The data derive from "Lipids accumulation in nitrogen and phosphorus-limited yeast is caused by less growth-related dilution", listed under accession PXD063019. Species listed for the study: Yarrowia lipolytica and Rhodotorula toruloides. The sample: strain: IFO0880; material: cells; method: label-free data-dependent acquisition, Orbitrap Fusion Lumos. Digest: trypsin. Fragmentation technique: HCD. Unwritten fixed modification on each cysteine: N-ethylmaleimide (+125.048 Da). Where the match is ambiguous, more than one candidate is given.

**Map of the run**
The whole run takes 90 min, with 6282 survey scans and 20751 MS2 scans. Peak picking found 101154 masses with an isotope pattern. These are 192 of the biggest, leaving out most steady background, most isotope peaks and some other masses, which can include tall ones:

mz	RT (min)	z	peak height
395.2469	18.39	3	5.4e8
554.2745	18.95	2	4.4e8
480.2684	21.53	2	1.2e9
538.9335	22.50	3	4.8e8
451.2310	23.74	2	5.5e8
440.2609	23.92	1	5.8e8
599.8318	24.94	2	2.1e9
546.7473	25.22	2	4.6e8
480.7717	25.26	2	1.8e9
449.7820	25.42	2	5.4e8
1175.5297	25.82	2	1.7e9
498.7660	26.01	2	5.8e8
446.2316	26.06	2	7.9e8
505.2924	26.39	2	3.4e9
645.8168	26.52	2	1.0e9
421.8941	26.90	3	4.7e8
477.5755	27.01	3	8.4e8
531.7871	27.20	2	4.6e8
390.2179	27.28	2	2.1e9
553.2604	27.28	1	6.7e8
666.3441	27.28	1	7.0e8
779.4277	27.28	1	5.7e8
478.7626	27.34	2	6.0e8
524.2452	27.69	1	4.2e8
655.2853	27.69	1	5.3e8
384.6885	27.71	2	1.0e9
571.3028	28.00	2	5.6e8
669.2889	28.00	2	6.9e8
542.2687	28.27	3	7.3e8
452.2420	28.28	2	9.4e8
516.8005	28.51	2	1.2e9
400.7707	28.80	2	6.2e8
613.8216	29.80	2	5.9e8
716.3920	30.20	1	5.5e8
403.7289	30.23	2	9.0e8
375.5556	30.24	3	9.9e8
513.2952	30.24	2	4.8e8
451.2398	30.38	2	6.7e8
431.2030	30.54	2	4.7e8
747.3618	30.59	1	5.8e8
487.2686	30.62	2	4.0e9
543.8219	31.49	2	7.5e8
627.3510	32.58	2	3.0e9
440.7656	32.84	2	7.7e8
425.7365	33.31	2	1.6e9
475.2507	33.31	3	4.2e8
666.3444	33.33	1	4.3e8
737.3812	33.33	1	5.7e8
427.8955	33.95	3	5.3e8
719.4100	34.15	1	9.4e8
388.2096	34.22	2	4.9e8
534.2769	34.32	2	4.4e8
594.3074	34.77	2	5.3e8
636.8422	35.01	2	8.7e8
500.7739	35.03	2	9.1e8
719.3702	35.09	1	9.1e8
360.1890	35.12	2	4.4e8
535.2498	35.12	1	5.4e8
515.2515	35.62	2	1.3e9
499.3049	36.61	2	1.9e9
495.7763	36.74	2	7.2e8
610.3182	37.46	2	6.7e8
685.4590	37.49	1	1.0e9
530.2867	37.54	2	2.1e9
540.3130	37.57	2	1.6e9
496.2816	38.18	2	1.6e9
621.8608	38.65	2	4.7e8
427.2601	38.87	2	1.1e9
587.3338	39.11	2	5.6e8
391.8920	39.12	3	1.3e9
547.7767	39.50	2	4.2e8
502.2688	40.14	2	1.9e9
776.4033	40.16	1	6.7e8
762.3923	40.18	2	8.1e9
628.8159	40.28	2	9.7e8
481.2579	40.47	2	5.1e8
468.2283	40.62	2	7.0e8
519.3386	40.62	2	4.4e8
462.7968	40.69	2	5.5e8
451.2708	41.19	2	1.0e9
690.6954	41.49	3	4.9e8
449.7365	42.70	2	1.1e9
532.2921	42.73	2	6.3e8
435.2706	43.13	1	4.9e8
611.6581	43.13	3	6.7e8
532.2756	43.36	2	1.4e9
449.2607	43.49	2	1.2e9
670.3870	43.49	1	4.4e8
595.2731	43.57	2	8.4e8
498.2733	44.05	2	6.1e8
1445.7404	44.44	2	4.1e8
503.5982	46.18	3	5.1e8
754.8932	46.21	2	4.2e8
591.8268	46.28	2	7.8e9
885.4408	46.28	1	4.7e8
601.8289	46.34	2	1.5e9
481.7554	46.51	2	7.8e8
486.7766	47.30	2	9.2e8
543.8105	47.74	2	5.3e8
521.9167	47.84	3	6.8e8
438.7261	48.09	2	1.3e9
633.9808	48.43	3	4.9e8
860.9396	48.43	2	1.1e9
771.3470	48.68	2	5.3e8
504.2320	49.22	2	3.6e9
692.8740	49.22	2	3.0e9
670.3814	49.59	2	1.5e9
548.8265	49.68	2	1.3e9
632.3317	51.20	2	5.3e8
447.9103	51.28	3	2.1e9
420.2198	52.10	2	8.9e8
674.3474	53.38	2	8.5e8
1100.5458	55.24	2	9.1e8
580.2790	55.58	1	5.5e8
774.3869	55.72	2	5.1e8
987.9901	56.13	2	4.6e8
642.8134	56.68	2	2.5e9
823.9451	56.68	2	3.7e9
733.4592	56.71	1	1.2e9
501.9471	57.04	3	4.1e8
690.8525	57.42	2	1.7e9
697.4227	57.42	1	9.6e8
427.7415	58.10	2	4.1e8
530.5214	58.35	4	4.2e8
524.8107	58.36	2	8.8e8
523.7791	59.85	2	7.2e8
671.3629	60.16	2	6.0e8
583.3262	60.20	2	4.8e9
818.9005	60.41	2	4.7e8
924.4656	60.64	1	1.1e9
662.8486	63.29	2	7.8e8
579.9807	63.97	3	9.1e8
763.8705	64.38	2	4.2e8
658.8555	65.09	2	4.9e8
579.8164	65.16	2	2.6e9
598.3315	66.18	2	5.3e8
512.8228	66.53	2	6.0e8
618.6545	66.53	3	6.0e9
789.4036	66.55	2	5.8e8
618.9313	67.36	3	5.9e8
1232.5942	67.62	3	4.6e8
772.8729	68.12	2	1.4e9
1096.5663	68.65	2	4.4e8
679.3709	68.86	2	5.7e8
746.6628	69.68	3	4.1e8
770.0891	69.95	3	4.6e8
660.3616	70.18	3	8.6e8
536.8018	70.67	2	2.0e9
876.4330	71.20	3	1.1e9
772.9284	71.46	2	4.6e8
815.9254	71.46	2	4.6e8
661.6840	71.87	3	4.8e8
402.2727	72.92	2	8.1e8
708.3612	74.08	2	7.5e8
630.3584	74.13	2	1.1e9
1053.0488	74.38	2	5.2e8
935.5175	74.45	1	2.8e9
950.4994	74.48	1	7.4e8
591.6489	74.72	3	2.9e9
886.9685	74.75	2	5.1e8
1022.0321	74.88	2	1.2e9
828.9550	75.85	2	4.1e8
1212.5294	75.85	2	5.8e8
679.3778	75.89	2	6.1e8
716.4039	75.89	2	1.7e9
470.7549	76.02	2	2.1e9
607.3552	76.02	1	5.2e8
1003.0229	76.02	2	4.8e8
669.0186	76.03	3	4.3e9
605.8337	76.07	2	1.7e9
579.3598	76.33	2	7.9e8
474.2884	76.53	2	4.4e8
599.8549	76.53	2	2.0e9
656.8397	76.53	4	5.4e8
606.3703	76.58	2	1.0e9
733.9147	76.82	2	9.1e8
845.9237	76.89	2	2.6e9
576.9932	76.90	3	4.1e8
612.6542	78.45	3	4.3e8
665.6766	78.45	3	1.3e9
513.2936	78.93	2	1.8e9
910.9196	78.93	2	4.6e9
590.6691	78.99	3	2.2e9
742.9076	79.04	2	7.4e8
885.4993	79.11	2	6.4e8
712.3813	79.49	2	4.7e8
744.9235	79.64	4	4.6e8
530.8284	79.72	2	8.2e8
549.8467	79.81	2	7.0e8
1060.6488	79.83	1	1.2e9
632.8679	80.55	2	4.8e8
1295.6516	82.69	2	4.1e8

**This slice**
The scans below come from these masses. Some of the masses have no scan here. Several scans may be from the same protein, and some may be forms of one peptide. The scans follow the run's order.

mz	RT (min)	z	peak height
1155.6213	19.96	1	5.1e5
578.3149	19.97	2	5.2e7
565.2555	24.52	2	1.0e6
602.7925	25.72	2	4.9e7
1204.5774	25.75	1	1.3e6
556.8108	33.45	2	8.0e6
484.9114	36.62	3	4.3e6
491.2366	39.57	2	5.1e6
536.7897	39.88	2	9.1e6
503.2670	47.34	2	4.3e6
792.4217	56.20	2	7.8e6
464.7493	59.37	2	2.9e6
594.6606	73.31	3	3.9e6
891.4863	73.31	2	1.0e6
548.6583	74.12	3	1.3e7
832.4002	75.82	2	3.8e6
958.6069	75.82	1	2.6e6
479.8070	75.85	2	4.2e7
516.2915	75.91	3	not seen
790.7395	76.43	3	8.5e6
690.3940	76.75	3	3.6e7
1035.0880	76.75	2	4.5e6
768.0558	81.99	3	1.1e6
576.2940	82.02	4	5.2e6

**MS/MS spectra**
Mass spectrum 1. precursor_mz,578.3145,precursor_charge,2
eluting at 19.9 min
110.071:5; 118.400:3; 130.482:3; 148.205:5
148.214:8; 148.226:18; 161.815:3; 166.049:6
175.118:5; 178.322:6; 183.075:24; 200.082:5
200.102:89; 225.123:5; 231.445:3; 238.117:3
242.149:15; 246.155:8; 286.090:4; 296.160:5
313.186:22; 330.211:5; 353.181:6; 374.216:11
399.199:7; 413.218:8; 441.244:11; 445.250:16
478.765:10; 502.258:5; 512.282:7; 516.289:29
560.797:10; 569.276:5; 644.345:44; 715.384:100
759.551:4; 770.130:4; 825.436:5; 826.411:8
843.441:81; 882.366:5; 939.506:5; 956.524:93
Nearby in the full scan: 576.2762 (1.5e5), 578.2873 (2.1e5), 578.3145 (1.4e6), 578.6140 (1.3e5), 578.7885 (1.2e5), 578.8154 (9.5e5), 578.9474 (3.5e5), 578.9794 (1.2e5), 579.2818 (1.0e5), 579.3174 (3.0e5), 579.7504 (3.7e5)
Peptide call: AQLQAQAAQAR
Match confidence: 0.99
Peak annotations: y1 = 175.118; b2-17 = 183.075; b2 = 200.102; internal QL = 242.149; y2 = 246.155; b3-17 = 296.160; b3 = 313.186; y3 = 374.216; internal QAQA = 399.199; b4 = 441.244; y4 = 445.250; y9^2+ = 478.765; b5 = 512.282; y5 = 516.289; y6 = 644.345; y7 = 715.384; y8-17 = 826.411; y8 = 843.441; y9-17 = 939.506; y9 = 956.524

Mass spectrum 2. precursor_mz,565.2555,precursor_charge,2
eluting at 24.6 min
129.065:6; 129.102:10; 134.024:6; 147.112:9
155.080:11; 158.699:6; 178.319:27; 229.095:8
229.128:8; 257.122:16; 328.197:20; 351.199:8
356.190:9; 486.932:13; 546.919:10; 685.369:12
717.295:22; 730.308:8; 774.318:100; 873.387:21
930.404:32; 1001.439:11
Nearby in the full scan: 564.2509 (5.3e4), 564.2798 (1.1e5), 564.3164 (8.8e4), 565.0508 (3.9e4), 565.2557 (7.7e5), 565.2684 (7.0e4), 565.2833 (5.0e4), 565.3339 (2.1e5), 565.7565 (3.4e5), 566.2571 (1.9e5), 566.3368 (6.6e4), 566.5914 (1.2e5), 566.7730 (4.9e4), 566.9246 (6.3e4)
Peptide call: GAAGVGCQEGR
Match confidence: 0.99
Peak annotations: b2 = 129.065; a4 = 229.128; b4 = 257.122; a5 = 328.197; b5 = 356.190; y5 = 717.295; y6 = 774.318; y7 = 873.387; y8 = 930.404; y9 = 1001.439

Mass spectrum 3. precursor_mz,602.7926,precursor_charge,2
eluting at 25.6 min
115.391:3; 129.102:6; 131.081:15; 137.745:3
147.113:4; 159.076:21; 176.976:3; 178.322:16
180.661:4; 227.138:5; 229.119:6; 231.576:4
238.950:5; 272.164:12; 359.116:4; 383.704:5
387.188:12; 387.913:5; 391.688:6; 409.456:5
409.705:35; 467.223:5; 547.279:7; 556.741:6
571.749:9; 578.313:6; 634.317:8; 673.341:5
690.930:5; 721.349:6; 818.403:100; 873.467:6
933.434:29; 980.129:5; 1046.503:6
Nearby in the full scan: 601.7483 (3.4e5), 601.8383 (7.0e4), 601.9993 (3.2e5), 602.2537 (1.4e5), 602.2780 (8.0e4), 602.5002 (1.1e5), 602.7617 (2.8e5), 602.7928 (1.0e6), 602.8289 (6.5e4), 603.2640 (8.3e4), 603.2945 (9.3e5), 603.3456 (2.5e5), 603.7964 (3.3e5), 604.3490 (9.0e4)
Peptide call: SALDPSSSSTPR
Match confidence: 0.99
Peak annotations: a2 = 131.081; b2 = 159.076; internal LD = 229.119; b3 = 272.164; b4 = 387.188; y8^2+ = 409.705; y9^2+ = 467.223; y5 = 547.279; y6 = 634.317; y7 = 721.349; y8 = 818.403; b10 = 933.434; y10 = 1046.503

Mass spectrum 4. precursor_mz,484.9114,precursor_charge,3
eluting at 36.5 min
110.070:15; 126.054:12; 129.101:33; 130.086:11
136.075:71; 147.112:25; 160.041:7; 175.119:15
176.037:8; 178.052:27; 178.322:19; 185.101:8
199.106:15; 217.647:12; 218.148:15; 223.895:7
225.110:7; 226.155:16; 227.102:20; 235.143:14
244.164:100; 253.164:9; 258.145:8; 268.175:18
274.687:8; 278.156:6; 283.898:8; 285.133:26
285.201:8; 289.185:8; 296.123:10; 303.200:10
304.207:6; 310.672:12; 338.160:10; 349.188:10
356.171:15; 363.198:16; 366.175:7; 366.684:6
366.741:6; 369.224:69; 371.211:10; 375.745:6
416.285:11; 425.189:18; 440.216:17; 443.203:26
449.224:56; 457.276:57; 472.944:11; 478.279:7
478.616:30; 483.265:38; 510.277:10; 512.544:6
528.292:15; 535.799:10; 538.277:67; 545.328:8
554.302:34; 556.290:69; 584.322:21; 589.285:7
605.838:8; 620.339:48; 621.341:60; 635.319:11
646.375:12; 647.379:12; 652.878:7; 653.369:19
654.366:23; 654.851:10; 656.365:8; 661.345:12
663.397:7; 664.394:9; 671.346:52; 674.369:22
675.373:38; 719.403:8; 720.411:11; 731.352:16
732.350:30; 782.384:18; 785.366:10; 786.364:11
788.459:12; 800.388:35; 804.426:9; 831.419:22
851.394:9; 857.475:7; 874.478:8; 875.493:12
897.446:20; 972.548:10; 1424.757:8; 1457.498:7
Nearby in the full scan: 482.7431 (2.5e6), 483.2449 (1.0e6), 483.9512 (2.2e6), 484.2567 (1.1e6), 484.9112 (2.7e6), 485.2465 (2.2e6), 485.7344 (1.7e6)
Peptide call: HFASIPESTNPPR
Match confidence: 0.99
Peak annotations: immonium H = 110.070; y1 = 175.119; b2 = 285.133; b3-18 = 338.160; b3 = 356.171; y3 = 369.224; b4-18 = 425.189; y8-18^2+ = 440.216; b4 = 443.203; y8^2+ = 449.224; y4 = 483.265; a5 = 528.292; b5-18 = 538.277; b5 = 556.290; y6 = 671.346; b7 = 782.384; y7 = 800.388; y8 = 897.446

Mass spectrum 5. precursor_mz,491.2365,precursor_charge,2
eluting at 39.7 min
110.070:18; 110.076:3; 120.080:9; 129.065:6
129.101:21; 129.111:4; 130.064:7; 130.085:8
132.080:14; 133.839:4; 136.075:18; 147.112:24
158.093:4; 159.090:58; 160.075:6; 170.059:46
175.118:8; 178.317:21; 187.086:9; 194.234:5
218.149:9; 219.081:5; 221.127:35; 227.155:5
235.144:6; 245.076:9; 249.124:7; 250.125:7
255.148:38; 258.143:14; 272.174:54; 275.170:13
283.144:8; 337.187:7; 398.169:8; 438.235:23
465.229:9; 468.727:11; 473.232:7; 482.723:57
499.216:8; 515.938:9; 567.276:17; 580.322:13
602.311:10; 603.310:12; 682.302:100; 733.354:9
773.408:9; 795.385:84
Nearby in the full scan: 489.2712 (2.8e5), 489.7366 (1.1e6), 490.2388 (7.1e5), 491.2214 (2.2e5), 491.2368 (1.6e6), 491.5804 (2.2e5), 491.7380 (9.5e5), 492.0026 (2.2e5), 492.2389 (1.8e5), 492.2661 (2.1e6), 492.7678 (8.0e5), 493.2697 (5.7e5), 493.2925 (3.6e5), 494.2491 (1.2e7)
Peptide call: WLDEYQK
Match confidence: 0.99
Peak annotations: y1-18 = 129.101; y1-17 = 130.085; immonium Y = 136.075; y1 = 147.112; immonium W = 159.090; internal DE = 245.076; y2-17 = 258.143; a2 = 272.174; y2 = 275.170; y3 = 438.235; parent-17^2+ = 482.723; y4 = 567.276; y5 = 682.302; y6 = 795.385

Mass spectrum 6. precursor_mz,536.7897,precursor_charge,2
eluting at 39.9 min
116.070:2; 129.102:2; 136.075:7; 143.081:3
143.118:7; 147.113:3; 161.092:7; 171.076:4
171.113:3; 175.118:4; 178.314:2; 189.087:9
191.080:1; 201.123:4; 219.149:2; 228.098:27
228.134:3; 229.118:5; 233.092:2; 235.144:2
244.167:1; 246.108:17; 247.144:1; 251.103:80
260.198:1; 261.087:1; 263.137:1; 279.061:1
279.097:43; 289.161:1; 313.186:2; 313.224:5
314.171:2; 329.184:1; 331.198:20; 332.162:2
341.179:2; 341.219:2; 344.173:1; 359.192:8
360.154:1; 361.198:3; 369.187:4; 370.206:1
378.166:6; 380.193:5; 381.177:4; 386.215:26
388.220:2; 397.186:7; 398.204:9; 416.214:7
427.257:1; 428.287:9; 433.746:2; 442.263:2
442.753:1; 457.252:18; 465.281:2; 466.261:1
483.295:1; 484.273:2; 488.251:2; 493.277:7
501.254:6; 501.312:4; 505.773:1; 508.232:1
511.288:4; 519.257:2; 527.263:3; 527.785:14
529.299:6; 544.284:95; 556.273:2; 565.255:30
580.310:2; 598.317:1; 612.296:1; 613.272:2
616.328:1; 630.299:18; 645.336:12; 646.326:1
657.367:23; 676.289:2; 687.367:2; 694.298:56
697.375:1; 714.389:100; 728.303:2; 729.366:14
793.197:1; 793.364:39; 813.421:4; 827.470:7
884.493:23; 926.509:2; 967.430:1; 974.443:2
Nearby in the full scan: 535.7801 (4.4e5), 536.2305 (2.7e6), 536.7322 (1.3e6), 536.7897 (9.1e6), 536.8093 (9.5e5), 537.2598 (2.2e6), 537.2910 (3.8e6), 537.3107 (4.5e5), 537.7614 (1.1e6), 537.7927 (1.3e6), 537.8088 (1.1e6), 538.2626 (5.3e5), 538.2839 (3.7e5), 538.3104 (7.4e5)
Peptide call: STGLGISAPGGR
Match confidence: 0.99
Peak annotations: internal GL-28 = 143.118; a2 = 161.092; b2-18 = 171.076; internal GL = 171.113; y1 = 175.118; b2 = 189.087; internal IS = 201.123; b3-18 = 228.098; internal GLG = 228.134; b3 = 246.108; y3 = 289.161; y7^2+ = 329.184; a4 = 331.198; b4-18 = 341.179; internal GLGI = 341.219; b4 = 359.192; y4-17 = 369.187; y4 = 386.215; a5 = 388.220; b5-18 = 398.204; b5 = 416.214; y10-18^2+ = 433.746; y10^2+ = 442.753; y5 = 457.252; y11-18^2+ = 484.273; y11^2+ = 493.277; b6-18 = 511.288; parent-18^2+ = 527.785; b6 = 529.299; y6 = 544.284; b7-18 = 598.317; b7 = 616.328; y7 = 657.367; b8 = 687.367; y8 = 714.389; y9 = 827.470; y10 = 884.493
Likely co-fragmented peptide: DYVEGM[Oxidation]WR [z=2] - b2 = 279.097; y2 = 361.198; b3 = 378.166; y3 = 508.232; y4 = 565.255; y5 = 694.298; y6 = 793.364

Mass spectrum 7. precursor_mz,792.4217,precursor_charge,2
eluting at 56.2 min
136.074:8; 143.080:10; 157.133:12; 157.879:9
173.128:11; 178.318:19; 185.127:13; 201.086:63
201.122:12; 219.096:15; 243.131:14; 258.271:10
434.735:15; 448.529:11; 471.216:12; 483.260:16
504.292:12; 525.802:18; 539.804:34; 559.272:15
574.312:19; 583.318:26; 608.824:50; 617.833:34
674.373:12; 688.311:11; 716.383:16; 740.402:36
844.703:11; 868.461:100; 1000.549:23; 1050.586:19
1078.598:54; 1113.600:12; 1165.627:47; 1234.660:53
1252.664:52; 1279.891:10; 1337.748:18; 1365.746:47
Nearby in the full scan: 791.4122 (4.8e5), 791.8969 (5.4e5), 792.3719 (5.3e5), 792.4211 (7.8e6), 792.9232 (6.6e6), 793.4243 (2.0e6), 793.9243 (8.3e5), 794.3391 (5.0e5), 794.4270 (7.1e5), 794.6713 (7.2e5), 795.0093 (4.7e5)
Peptide call: AAAEQLRQPLSSIEA
Match confidence: 0.99
Peak annotations: b2 = 143.080; internal LS-28 = 173.128; y2-18 = 201.086; internal LS = 201.122; y2 = 219.096; internal IE = 243.131; b8^2+ = 434.735; b5 = 471.216; b9^2+ = 483.260; b10^2+ = 539.804; b11-18^2+ = 574.312; b11^2+ = 583.318; b12-18^2+ = 617.833; b13-18^2+ = 674.373; y7 = 716.383; b7 = 740.402; b8 = 868.461; y9 = 1000.549; b10 = 1078.598; b11 = 1165.627; b12-18 = 1234.660; b12 = 1252.664; a13 = 1337.748; b13 = 1365.746

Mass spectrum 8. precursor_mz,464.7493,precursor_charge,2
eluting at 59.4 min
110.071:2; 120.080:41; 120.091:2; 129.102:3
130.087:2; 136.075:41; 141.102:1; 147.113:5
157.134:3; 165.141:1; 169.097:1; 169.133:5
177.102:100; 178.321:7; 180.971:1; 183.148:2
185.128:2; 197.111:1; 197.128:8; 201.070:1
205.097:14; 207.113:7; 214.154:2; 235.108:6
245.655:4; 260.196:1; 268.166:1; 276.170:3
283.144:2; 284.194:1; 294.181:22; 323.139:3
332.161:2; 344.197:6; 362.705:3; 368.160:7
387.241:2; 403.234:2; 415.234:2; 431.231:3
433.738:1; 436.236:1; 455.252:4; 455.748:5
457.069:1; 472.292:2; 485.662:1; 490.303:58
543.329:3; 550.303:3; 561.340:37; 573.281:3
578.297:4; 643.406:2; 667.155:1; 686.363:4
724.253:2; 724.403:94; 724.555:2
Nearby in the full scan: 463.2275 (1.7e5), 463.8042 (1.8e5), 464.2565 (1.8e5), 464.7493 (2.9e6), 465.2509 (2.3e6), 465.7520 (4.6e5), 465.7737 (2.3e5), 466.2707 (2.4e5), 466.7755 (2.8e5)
Peptide call: GFYAPVFK
Match confidence: 0.99
Peak annotations: immonium F = 120.080; y1-18 = 129.102; y1-17 = 130.087; immonium Y = 136.075; internal AP-28 = 141.102; y1 = 147.113; internal AP = 169.097; internal PV-28 = 169.133; a2 = 177.102; internal PV = 197.128; b2 = 205.097; internal YA-28 = 207.113; internal YA = 235.108; y4^2+ = 245.655; internal APV = 268.166; y2-18 = 276.170; y2 = 294.181; internal YAP = 332.161; internal PVF = 344.197; y6^2+ = 362.705; b3 = 368.160; internal APVF = 415.234; internal YAPV = 431.231; y7^2+ = 436.236; parent-18^2+ = 455.748; y4-18 = 472.292; y4 = 490.303; y5 = 561.340; y6 = 724.403

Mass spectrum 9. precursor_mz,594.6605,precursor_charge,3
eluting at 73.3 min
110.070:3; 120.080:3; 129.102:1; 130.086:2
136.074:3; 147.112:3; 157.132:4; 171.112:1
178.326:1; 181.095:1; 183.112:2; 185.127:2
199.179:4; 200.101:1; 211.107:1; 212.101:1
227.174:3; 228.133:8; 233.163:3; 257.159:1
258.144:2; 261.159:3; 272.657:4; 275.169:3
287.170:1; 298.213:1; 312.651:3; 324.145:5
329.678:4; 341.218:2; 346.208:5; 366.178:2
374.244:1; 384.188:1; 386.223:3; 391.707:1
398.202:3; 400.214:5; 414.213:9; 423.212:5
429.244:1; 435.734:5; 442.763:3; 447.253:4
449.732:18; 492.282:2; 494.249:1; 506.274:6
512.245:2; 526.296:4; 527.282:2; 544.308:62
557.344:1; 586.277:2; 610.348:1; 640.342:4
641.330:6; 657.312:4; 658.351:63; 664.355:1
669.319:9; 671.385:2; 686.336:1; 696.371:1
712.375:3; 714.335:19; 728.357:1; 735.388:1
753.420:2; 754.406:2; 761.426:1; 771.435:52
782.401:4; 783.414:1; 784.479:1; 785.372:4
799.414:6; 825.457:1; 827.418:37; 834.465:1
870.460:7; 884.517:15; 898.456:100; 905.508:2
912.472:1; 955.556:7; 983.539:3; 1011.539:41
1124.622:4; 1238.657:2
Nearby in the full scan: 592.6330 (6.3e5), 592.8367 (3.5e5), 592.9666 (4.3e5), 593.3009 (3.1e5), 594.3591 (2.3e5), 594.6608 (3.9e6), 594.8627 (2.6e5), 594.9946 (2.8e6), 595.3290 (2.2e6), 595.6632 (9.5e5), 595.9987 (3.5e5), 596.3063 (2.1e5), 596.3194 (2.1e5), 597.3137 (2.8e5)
Peptide call: WHVYAGLAILNPTAQK
Match confidence: 0.99
Peak annotations: immonium H = 110.070; y1-18 = 129.102; y1-17 = 130.086; immonium Y = 136.074; y1 = 147.112; internal LA-28 = 157.132; internal GL = 171.112; internal LA = 185.127; internal IL-28 = 199.179; internal AQ = 200.101; internal NP = 212.101; internal IL = 227.174; internal LN = 228.133; y2-18 = 257.159; y2-17 = 258.144; y5^2+ = 272.657; y2 = 275.169; internal LAI = 298.213; b2 = 324.145; y6^2+ = 329.678; internal ILN = 341.218; y3 = 346.208; internal NPTA = 384.188; y7^2+ = 386.223; internal PTAQ = 398.202; b7^2+ = 414.213; b3 = 423.212; y4-18 = 429.244; y8^2+ = 442.763; y4 = 447.253; b8^2+ = 449.732; b9^2+ = 506.274; y5-18 = 526.296; y5-17 = 527.282; y5 = 544.308; b4 = 586.277; y6-18 = 640.342; y6-17 = 641.330; b5 = 657.312; y6 = 658.351; y13-18^2+ = 671.385; a6 = 686.336; b6 = 714.335; y7-18 = 753.420; b14^2+ = 754.406; y7 = 771.435; b7 = 827.418; a8 = 870.460; y8 = 884.517; b8 = 898.456; y9 = 955.556; a9 = 983.539; b9 = 1011.539; b10 = 1124.622; b11 = 1238.657

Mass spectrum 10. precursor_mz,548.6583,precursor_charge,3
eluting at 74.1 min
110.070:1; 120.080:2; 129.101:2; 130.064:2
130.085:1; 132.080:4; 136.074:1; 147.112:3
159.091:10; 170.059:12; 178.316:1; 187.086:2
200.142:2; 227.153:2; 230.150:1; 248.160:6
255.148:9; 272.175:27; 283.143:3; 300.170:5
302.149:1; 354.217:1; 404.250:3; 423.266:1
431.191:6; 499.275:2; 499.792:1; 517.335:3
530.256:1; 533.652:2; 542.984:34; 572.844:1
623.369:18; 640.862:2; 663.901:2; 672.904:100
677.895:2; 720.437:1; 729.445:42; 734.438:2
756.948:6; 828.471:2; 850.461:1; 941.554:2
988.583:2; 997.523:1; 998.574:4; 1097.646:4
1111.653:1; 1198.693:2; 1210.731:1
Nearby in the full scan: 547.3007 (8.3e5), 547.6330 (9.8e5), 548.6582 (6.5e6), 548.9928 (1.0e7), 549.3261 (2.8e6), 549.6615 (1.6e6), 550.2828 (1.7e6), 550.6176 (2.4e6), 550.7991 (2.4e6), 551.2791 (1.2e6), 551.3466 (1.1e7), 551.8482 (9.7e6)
Peptide call: WIVTRPNFILGVTK
Match confidence: 0.99
Peak annotations: immonium F = 120.080; y1-18 = 129.101; y1-17 = 130.085; y1 = 147.112; immonium W = 159.091; y2-18 = 230.150; y2 = 248.160; a2 = 272.175; b2 = 300.170; y4 = 404.250; y5 = 517.335; parent-17^3+ = 542.984; y10^2+ = 572.844; y11^2+ = 623.369; b11-17^2+ = 640.862; y12-18^2+ = 663.901; y12^2+ = 672.904; y13-18^2+ = 720.437; y13^2+ = 729.445; b7-17 = 850.461; y9 = 988.583; b8-17 = 997.523

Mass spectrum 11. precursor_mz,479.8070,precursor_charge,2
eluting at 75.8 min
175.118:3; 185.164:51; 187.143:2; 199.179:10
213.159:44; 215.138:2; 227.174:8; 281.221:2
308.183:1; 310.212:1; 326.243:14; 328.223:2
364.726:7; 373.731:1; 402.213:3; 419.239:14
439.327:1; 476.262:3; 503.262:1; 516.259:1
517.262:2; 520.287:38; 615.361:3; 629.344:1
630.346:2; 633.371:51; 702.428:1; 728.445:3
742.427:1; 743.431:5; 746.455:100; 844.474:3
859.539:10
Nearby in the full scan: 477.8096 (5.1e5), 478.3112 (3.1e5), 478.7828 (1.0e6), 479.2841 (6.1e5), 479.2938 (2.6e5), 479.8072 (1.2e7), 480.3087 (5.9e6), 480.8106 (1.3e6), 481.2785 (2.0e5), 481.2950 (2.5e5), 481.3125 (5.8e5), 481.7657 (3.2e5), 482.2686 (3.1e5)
Peptide call: VLLLTPFR
Match confidence: 0.99
Peak annotations: y1 = 175.118; a2 = 185.164; internal LL-28 = 199.179; b2 = 213.159; internal LL = 227.174; y5-18^2+ = 308.183; b3 = 326.243; y6-18^2+ = 364.726; y6^2+ = 373.731; y3-17 = 402.213; y3 = 419.239; b4 = 439.327; y4-17 = 503.262; y4 = 520.287; y5-18 = 615.361; y5 = 633.371; y6-18 = 728.445; y6 = 746.455; y7 = 859.539
Likely co-fragmented peptide: LTLLICR [z=2] - b2 = 215.138; b3 = 328.223; y3 = 516.259; y4 = 629.344; y5 = 742.427

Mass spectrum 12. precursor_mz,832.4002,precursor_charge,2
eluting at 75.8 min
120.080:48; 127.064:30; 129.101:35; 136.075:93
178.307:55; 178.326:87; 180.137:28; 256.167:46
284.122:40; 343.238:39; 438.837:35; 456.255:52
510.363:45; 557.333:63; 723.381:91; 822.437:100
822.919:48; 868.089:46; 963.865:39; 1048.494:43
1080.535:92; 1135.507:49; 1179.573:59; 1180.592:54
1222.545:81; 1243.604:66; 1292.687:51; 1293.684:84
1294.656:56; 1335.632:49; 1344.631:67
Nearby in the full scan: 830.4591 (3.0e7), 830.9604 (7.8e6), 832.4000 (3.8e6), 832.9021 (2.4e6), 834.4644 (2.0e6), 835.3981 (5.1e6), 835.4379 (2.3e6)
Peptide call: YGVTYEEVGSLFSGR
Match confidence: 0.90
Peak annotations: immonium F = 120.080; immonium Y = 136.075; y7 = 723.381; y8 = 822.437; y10 = 1080.535; y11 = 1243.604; y12 = 1344.631

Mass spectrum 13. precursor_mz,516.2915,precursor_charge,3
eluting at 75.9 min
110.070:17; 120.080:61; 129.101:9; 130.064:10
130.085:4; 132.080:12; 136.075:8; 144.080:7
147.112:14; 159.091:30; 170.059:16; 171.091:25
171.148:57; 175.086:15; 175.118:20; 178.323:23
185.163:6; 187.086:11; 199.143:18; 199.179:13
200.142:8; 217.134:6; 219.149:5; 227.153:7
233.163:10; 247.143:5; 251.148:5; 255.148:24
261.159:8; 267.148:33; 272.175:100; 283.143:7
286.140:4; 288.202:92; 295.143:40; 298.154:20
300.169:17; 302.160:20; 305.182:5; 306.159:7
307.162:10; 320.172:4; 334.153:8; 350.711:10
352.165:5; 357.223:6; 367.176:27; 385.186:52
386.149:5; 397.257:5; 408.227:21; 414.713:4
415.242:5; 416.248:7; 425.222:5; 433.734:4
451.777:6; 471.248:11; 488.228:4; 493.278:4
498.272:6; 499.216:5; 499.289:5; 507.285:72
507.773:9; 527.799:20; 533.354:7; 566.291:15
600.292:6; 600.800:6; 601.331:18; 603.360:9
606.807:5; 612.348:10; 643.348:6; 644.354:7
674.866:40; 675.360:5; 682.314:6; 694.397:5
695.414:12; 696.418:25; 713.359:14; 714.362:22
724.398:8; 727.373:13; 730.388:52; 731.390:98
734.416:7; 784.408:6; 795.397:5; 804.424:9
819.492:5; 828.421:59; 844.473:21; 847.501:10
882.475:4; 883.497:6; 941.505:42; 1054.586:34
Peptide call: VVFFLITDSQHLK
Match confidence: 0.99
Peak annotations: immonium H = 110.070; immonium F = 120.080; y1-18 = 129.101; y1-17 = 130.085; y1 = 147.112; a2 = 171.148; b2 = 199.143; y3 = 397.257; internal FFL = 408.227; y7^2+ = 414.713; y8^2+ = 471.248; b4 = 493.278; y9^2+ = 527.799; y10^2+ = 601.331; y5 = 612.348; y11^2+ = 674.866; y12^2+ = 724.398; y6 = 727.373; y7 = 828.421; y8 = 941.505; y9 = 1054.586

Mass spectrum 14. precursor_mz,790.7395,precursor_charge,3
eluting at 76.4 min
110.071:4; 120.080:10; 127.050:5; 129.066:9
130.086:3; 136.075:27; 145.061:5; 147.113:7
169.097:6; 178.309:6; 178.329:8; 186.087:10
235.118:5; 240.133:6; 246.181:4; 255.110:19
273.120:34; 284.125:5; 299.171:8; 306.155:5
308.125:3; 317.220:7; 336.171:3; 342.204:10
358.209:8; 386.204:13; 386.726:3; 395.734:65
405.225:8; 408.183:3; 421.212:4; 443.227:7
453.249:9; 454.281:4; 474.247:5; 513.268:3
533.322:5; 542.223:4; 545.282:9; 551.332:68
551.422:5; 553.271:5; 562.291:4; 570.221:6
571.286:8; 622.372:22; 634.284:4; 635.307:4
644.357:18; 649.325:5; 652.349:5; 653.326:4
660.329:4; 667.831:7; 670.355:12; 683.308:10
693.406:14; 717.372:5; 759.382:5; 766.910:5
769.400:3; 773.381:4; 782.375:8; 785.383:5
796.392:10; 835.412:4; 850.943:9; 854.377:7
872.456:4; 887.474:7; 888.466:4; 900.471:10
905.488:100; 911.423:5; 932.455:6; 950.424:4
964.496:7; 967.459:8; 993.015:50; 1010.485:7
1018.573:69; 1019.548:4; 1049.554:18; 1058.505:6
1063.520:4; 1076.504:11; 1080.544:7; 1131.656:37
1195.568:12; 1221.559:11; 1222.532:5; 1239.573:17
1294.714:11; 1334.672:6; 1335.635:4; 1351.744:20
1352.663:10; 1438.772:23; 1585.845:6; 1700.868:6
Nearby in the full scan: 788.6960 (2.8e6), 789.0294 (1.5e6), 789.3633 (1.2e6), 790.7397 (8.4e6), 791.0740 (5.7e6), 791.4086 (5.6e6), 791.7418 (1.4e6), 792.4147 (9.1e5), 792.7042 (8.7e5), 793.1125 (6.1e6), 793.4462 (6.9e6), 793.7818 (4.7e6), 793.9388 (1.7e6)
Peptide call: GSQLGQVDFSGYLLDPAAPHAVK
Match confidence: 0.99
Peak annotations: immonium H = 110.071; immonium F = 120.080; b2-18 = 127.050; y1-17 = 130.086; immonium Y = 136.075; b2 = 145.061; y1 = 147.113; internal PA = 169.097; internal GQ = 186.087; internal PH = 235.118; internal PAA = 240.133; y2 = 246.181; b3-18 = 255.110; b3 = 273.120; internal DPA = 284.125; internal QLG = 299.171; internal APH = 306.155; internal SGY = 308.125; y3 = 317.220; internal LLD = 342.204; a4 = 358.209; b4 = 386.204; y8^2+ = 395.734; internal PHAV = 405.225; internal SGYL = 421.212; b5 = 443.227; y9^2+ = 453.249; y4 = 454.281; internal PAAPH = 474.247; internal PAAPHA = 545.282; y5 = 551.332; b6-18 = 553.271; b6 = 571.286; y6 = 622.372; b7-18 = 652.349; b7-17 = 653.326; b7 = 670.355; y7 = 693.406; b8 = 785.383; y16^2+ = 850.943; y9-18 = 887.474; y9-17 = 888.466; y17^2+ = 900.471; y9 = 905.488; b9 = 932.455; y18^2+ = 964.496; y19^2+ = 993.015; y10 = 1018.573; y20^2+ = 1049.554; b11-18 = 1058.505; b11 = 1076.504; y11 = 1131.656; b12-18 = 1221.559; b12-17 = 1222.532; b12 = 1239.573; y12 = 1294.714; b13-17 = 1335.635; y13 = 1351.744; b13 = 1352.663; y14 = 1438.772; y15 = 1585.845; y16 = 1700.868

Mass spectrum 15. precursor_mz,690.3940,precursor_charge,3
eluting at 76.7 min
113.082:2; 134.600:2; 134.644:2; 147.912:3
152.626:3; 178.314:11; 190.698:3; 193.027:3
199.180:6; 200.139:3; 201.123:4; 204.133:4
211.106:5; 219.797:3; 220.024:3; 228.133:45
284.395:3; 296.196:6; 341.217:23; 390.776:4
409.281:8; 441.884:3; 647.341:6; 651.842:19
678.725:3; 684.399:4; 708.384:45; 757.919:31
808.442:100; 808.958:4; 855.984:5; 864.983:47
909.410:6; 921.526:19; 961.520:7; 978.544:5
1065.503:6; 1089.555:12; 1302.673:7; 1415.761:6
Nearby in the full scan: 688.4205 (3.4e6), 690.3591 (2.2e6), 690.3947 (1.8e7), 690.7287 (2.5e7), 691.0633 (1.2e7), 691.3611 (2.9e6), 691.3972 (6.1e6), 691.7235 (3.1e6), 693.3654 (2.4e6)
Peptide call: LNLLTVLNVQSARPTGSTGK
Match confidence: 0.99
Peak annotations: a2 = 200.139; internal TV = 201.123; y2 = 204.133; b2-17 = 211.106; b2 = 228.133; b3 = 341.217; y7 = 647.341; y13^2+ = 651.842; parent-18^3+ = 684.399; y14^2+ = 708.384; y15^2+ = 757.919; y16^2+ = 808.442; y17-18^2+ = 855.984; y17^2+ = 864.983; y18^2+ = 921.526; y19^2+ = 978.544; y11 = 1089.555; y13 = 1302.673; y14 = 1415.761

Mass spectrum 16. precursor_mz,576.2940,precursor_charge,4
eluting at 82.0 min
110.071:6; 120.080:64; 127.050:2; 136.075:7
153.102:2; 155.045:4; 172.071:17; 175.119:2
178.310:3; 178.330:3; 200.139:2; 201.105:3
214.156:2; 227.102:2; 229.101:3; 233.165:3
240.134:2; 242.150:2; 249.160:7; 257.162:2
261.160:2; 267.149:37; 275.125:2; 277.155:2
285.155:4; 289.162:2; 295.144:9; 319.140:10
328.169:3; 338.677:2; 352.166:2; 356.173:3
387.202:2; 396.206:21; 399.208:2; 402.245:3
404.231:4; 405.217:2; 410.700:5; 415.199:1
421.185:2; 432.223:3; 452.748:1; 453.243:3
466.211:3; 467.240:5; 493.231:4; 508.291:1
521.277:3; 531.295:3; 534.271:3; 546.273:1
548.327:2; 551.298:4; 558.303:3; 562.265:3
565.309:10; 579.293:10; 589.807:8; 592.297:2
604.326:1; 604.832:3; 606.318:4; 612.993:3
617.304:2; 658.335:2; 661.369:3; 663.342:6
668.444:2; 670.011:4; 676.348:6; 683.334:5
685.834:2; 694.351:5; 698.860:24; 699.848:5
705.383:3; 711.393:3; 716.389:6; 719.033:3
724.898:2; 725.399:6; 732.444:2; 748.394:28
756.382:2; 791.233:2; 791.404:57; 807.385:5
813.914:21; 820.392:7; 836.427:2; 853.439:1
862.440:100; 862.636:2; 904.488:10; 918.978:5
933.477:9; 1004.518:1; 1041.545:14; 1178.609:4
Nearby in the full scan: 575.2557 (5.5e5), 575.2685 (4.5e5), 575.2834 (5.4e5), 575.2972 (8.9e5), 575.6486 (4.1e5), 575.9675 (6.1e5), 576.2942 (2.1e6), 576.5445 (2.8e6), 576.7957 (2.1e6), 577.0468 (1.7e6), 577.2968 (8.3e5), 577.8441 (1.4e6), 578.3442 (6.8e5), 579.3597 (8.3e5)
Peptide call: FFGNLPMVAFHHIPEYLNR
Match confidence: 0.99
Peak annotations: immonium H = 110.071; immonium F = 120.080; immonium Y = 136.075; internal GN = 172.071; y1 = 175.119; internal PM-28 = 201.105; internal PE = 227.102; internal PM = 229.101; internal YL-28 = 249.160; a2 = 267.149; internal HH = 275.125; internal YL = 277.155; internal GNL = 285.155; y2 = 289.162; b2 = 295.144; internal FGN = 319.140; internal PMV = 328.169; y5-18^2+ = 338.677; b3 = 352.166; internal AFH = 356.173; y6-18^2+ = 387.202; y6^2+ = 396.206; internal PMVA = 399.208; y3 = 402.245; internal FGNL = 432.223; y7^2+ = 452.748; b4 = 466.211; internal AFHH = 493.231; y8^2+ = 521.277; internal PMVAF = 546.273; a5 = 551.298; b5-17 = 562.265; y4 = 565.309; b5 = 579.293; y9^2+ = 589.807; y15^3+ = 612.993; b6-18 = 658.335; y10^2+ = 663.342; y17^3+ = 670.011; b6 = 676.348; internal PMVAFH = 683.334; y5 = 694.351; y11^2+ = 698.860; b12^2+ = 699.848; y18^3+ = 719.033; y12^2+ = 748.394; b13^2+ = 756.382; y6 = 791.404; b7 = 807.385; y13^2+ = 813.914; y14-18^2+ = 853.439; y14^2+ = 862.440; y7 = 904.488; y15^2+ = 918.978; y17^2+ = 1004.518; y8 = 1041.545; y9 = 1178.609

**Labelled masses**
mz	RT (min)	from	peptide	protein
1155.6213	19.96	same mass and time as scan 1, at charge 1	AQLQAQAAQAR	DM2 domain-containing protein (A0A2T0ACH5)
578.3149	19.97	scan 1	AQLQAQAAQAR	DM2 domain-containing protein (A0A2T0ACH5)
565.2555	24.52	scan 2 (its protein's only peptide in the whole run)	GAAGVGCQEGR	Proteophosphoglycan 5 (A0A0K3CHR2) (rests on one peptide)
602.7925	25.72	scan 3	SALDPSSSSTPR	U3 small nucleolar RNA-associated protein 25 (A0A0K3CEY5)
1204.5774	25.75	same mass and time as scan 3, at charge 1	SALDPSSSSTPR	U3 small nucleolar RNA-associated protein 25 (A0A0K3CEY5)
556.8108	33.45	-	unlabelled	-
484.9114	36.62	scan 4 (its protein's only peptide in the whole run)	HFASIPESTNPPR	Tetrapyrrole biosynthesis, uroporphyrinogen III synthase (A0A2S9ZYZ0) (rests on one peptide)
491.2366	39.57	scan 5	WLDEYQK	Proteophosphoglycan ppg4 (A0A0K3CNX5)
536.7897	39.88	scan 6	STGLGISAPGGR	Proteophosphoglycan ppg4 (A0A0K3CNX5)
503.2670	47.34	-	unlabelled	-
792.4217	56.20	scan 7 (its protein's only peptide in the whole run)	AAAEQLRQPLSSIEA	Transcriptional regulator (A0A0K3C7C8) (rests on one peptide)
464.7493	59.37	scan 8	GFYAPVFK	BY PROTMAP: gi|472585224|gb|EMS22790.1| START-like domain protein [Rhodosporidium toruloides NP11] gi|647400007|emb|CDR45070.1| RHTO0S10e04786g1_1 [Rhodosporidium toruloides] (A0A0K3CJS5)
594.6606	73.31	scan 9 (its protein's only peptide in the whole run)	WHVYAGLAILNPTAQK	Prephenate dehydrogenase (A0A2T0A626) (rests on one peptide)
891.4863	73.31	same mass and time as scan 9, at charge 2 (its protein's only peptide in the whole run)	WHVYAGLAILNPTAQK	Prephenate dehydrogenase (A0A2T0A626) (rests on one peptide)
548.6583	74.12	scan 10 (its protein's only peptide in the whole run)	WIVTRPNFILGVTK	BY PROTMAP: gi|472588021|gb|EMS25517.1| NAD dependent oxidoreductase [Rhodosporidium toruloides NP11] gi|647401475|emb|CDR47738.1| RHTO0S15e01354g1_1 [Rhodosporidium toruloides] (A0A0K3CHW3) (rests on one peptide)
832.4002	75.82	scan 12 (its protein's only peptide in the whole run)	YGVTYEEVGSLFSGR	RRM domain-containing protein (A0A0K3C8T3) (rests on one peptide)
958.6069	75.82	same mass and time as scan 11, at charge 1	VLLLTPFR	U3 small nucleolar RNA-associated protein 25 (A0A0K3CEY5)
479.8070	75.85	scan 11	VLLLTPFR	U3 small nucleolar RNA-associated protein 25 (A0A0K3CEY5)
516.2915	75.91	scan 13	VVFFLITDSQHLK	Proteophosphoglycan ppg4 (A0A0K3CNX5)
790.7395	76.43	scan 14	GSQLGQVDFSGYLLDPAAPHAVK	BY PROTMAP: gi|472585224|gb|EMS22790.1| START-like domain protein [Rhodosporidium toruloides NP11] gi|647400007|emb|CDR45070.1| RHTO0S10e04786g1_1 [Rhodosporidium toruloides] (A0A0K3CJS5)
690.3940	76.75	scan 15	LNLLTVLNVQSARPTGSTGK	U3 small nucleolar RNA-associated protein 25 (A0A0K3CEY5)
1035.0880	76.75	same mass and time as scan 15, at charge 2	LNLLTVLNVQSARPTGSTGK	U3 small nucleolar RNA-associated protein 25 (A0A0K3CEY5)
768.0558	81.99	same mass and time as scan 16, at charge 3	FFGNLPMVAFHHIPEYLNR	DM2 domain-containing protein (A0A2T0ACH5)
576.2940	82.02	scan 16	FFGNLPMVAFHHIPEYLNR	DM2 domain-containing protein (A0A2T0ACH5)

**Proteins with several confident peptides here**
- Scans 1 and 16: 2 peptides of DM2 domain-containing protein (AAT19DRAFT_12734, A0A2T0ACH5). These scans cover residues 40-50 and 404-422 of its 621 residues.
- Scans 3, 11 and 15: 3 peptides of U3 small nucleolar RNA-associated protein 25 (FGENESH: predicted gene_5.538, A0A0K3CEY5). These scans cover residues 9-28, 257-268 and 280-287 of its 719 residues.
- Scans 5, 6 and 13: 3 peptides of Proteophosphoglycan ppg4 (FGENESH: predicted gene_14.109, A0A0K3CNX5). These scans cover residues 70-81, 673-679 and 929-941 of its 1054 residues.
- Scans 8 and 14: 2 peptides of BY PROTMAP: gi|472585224|gb|EMS22790.1| START-like domain protein [Rhodosporidium toruloides NP11] gi|647400007|emb|CDR45070.1| RHTO0S10e04786g1_1 [Rhodosporidium toruloides] (FGENESH: predicted gene_6.209, A0A0K3CJS5). These scans cover residues 116-123 and 498-520 of its 831 residues.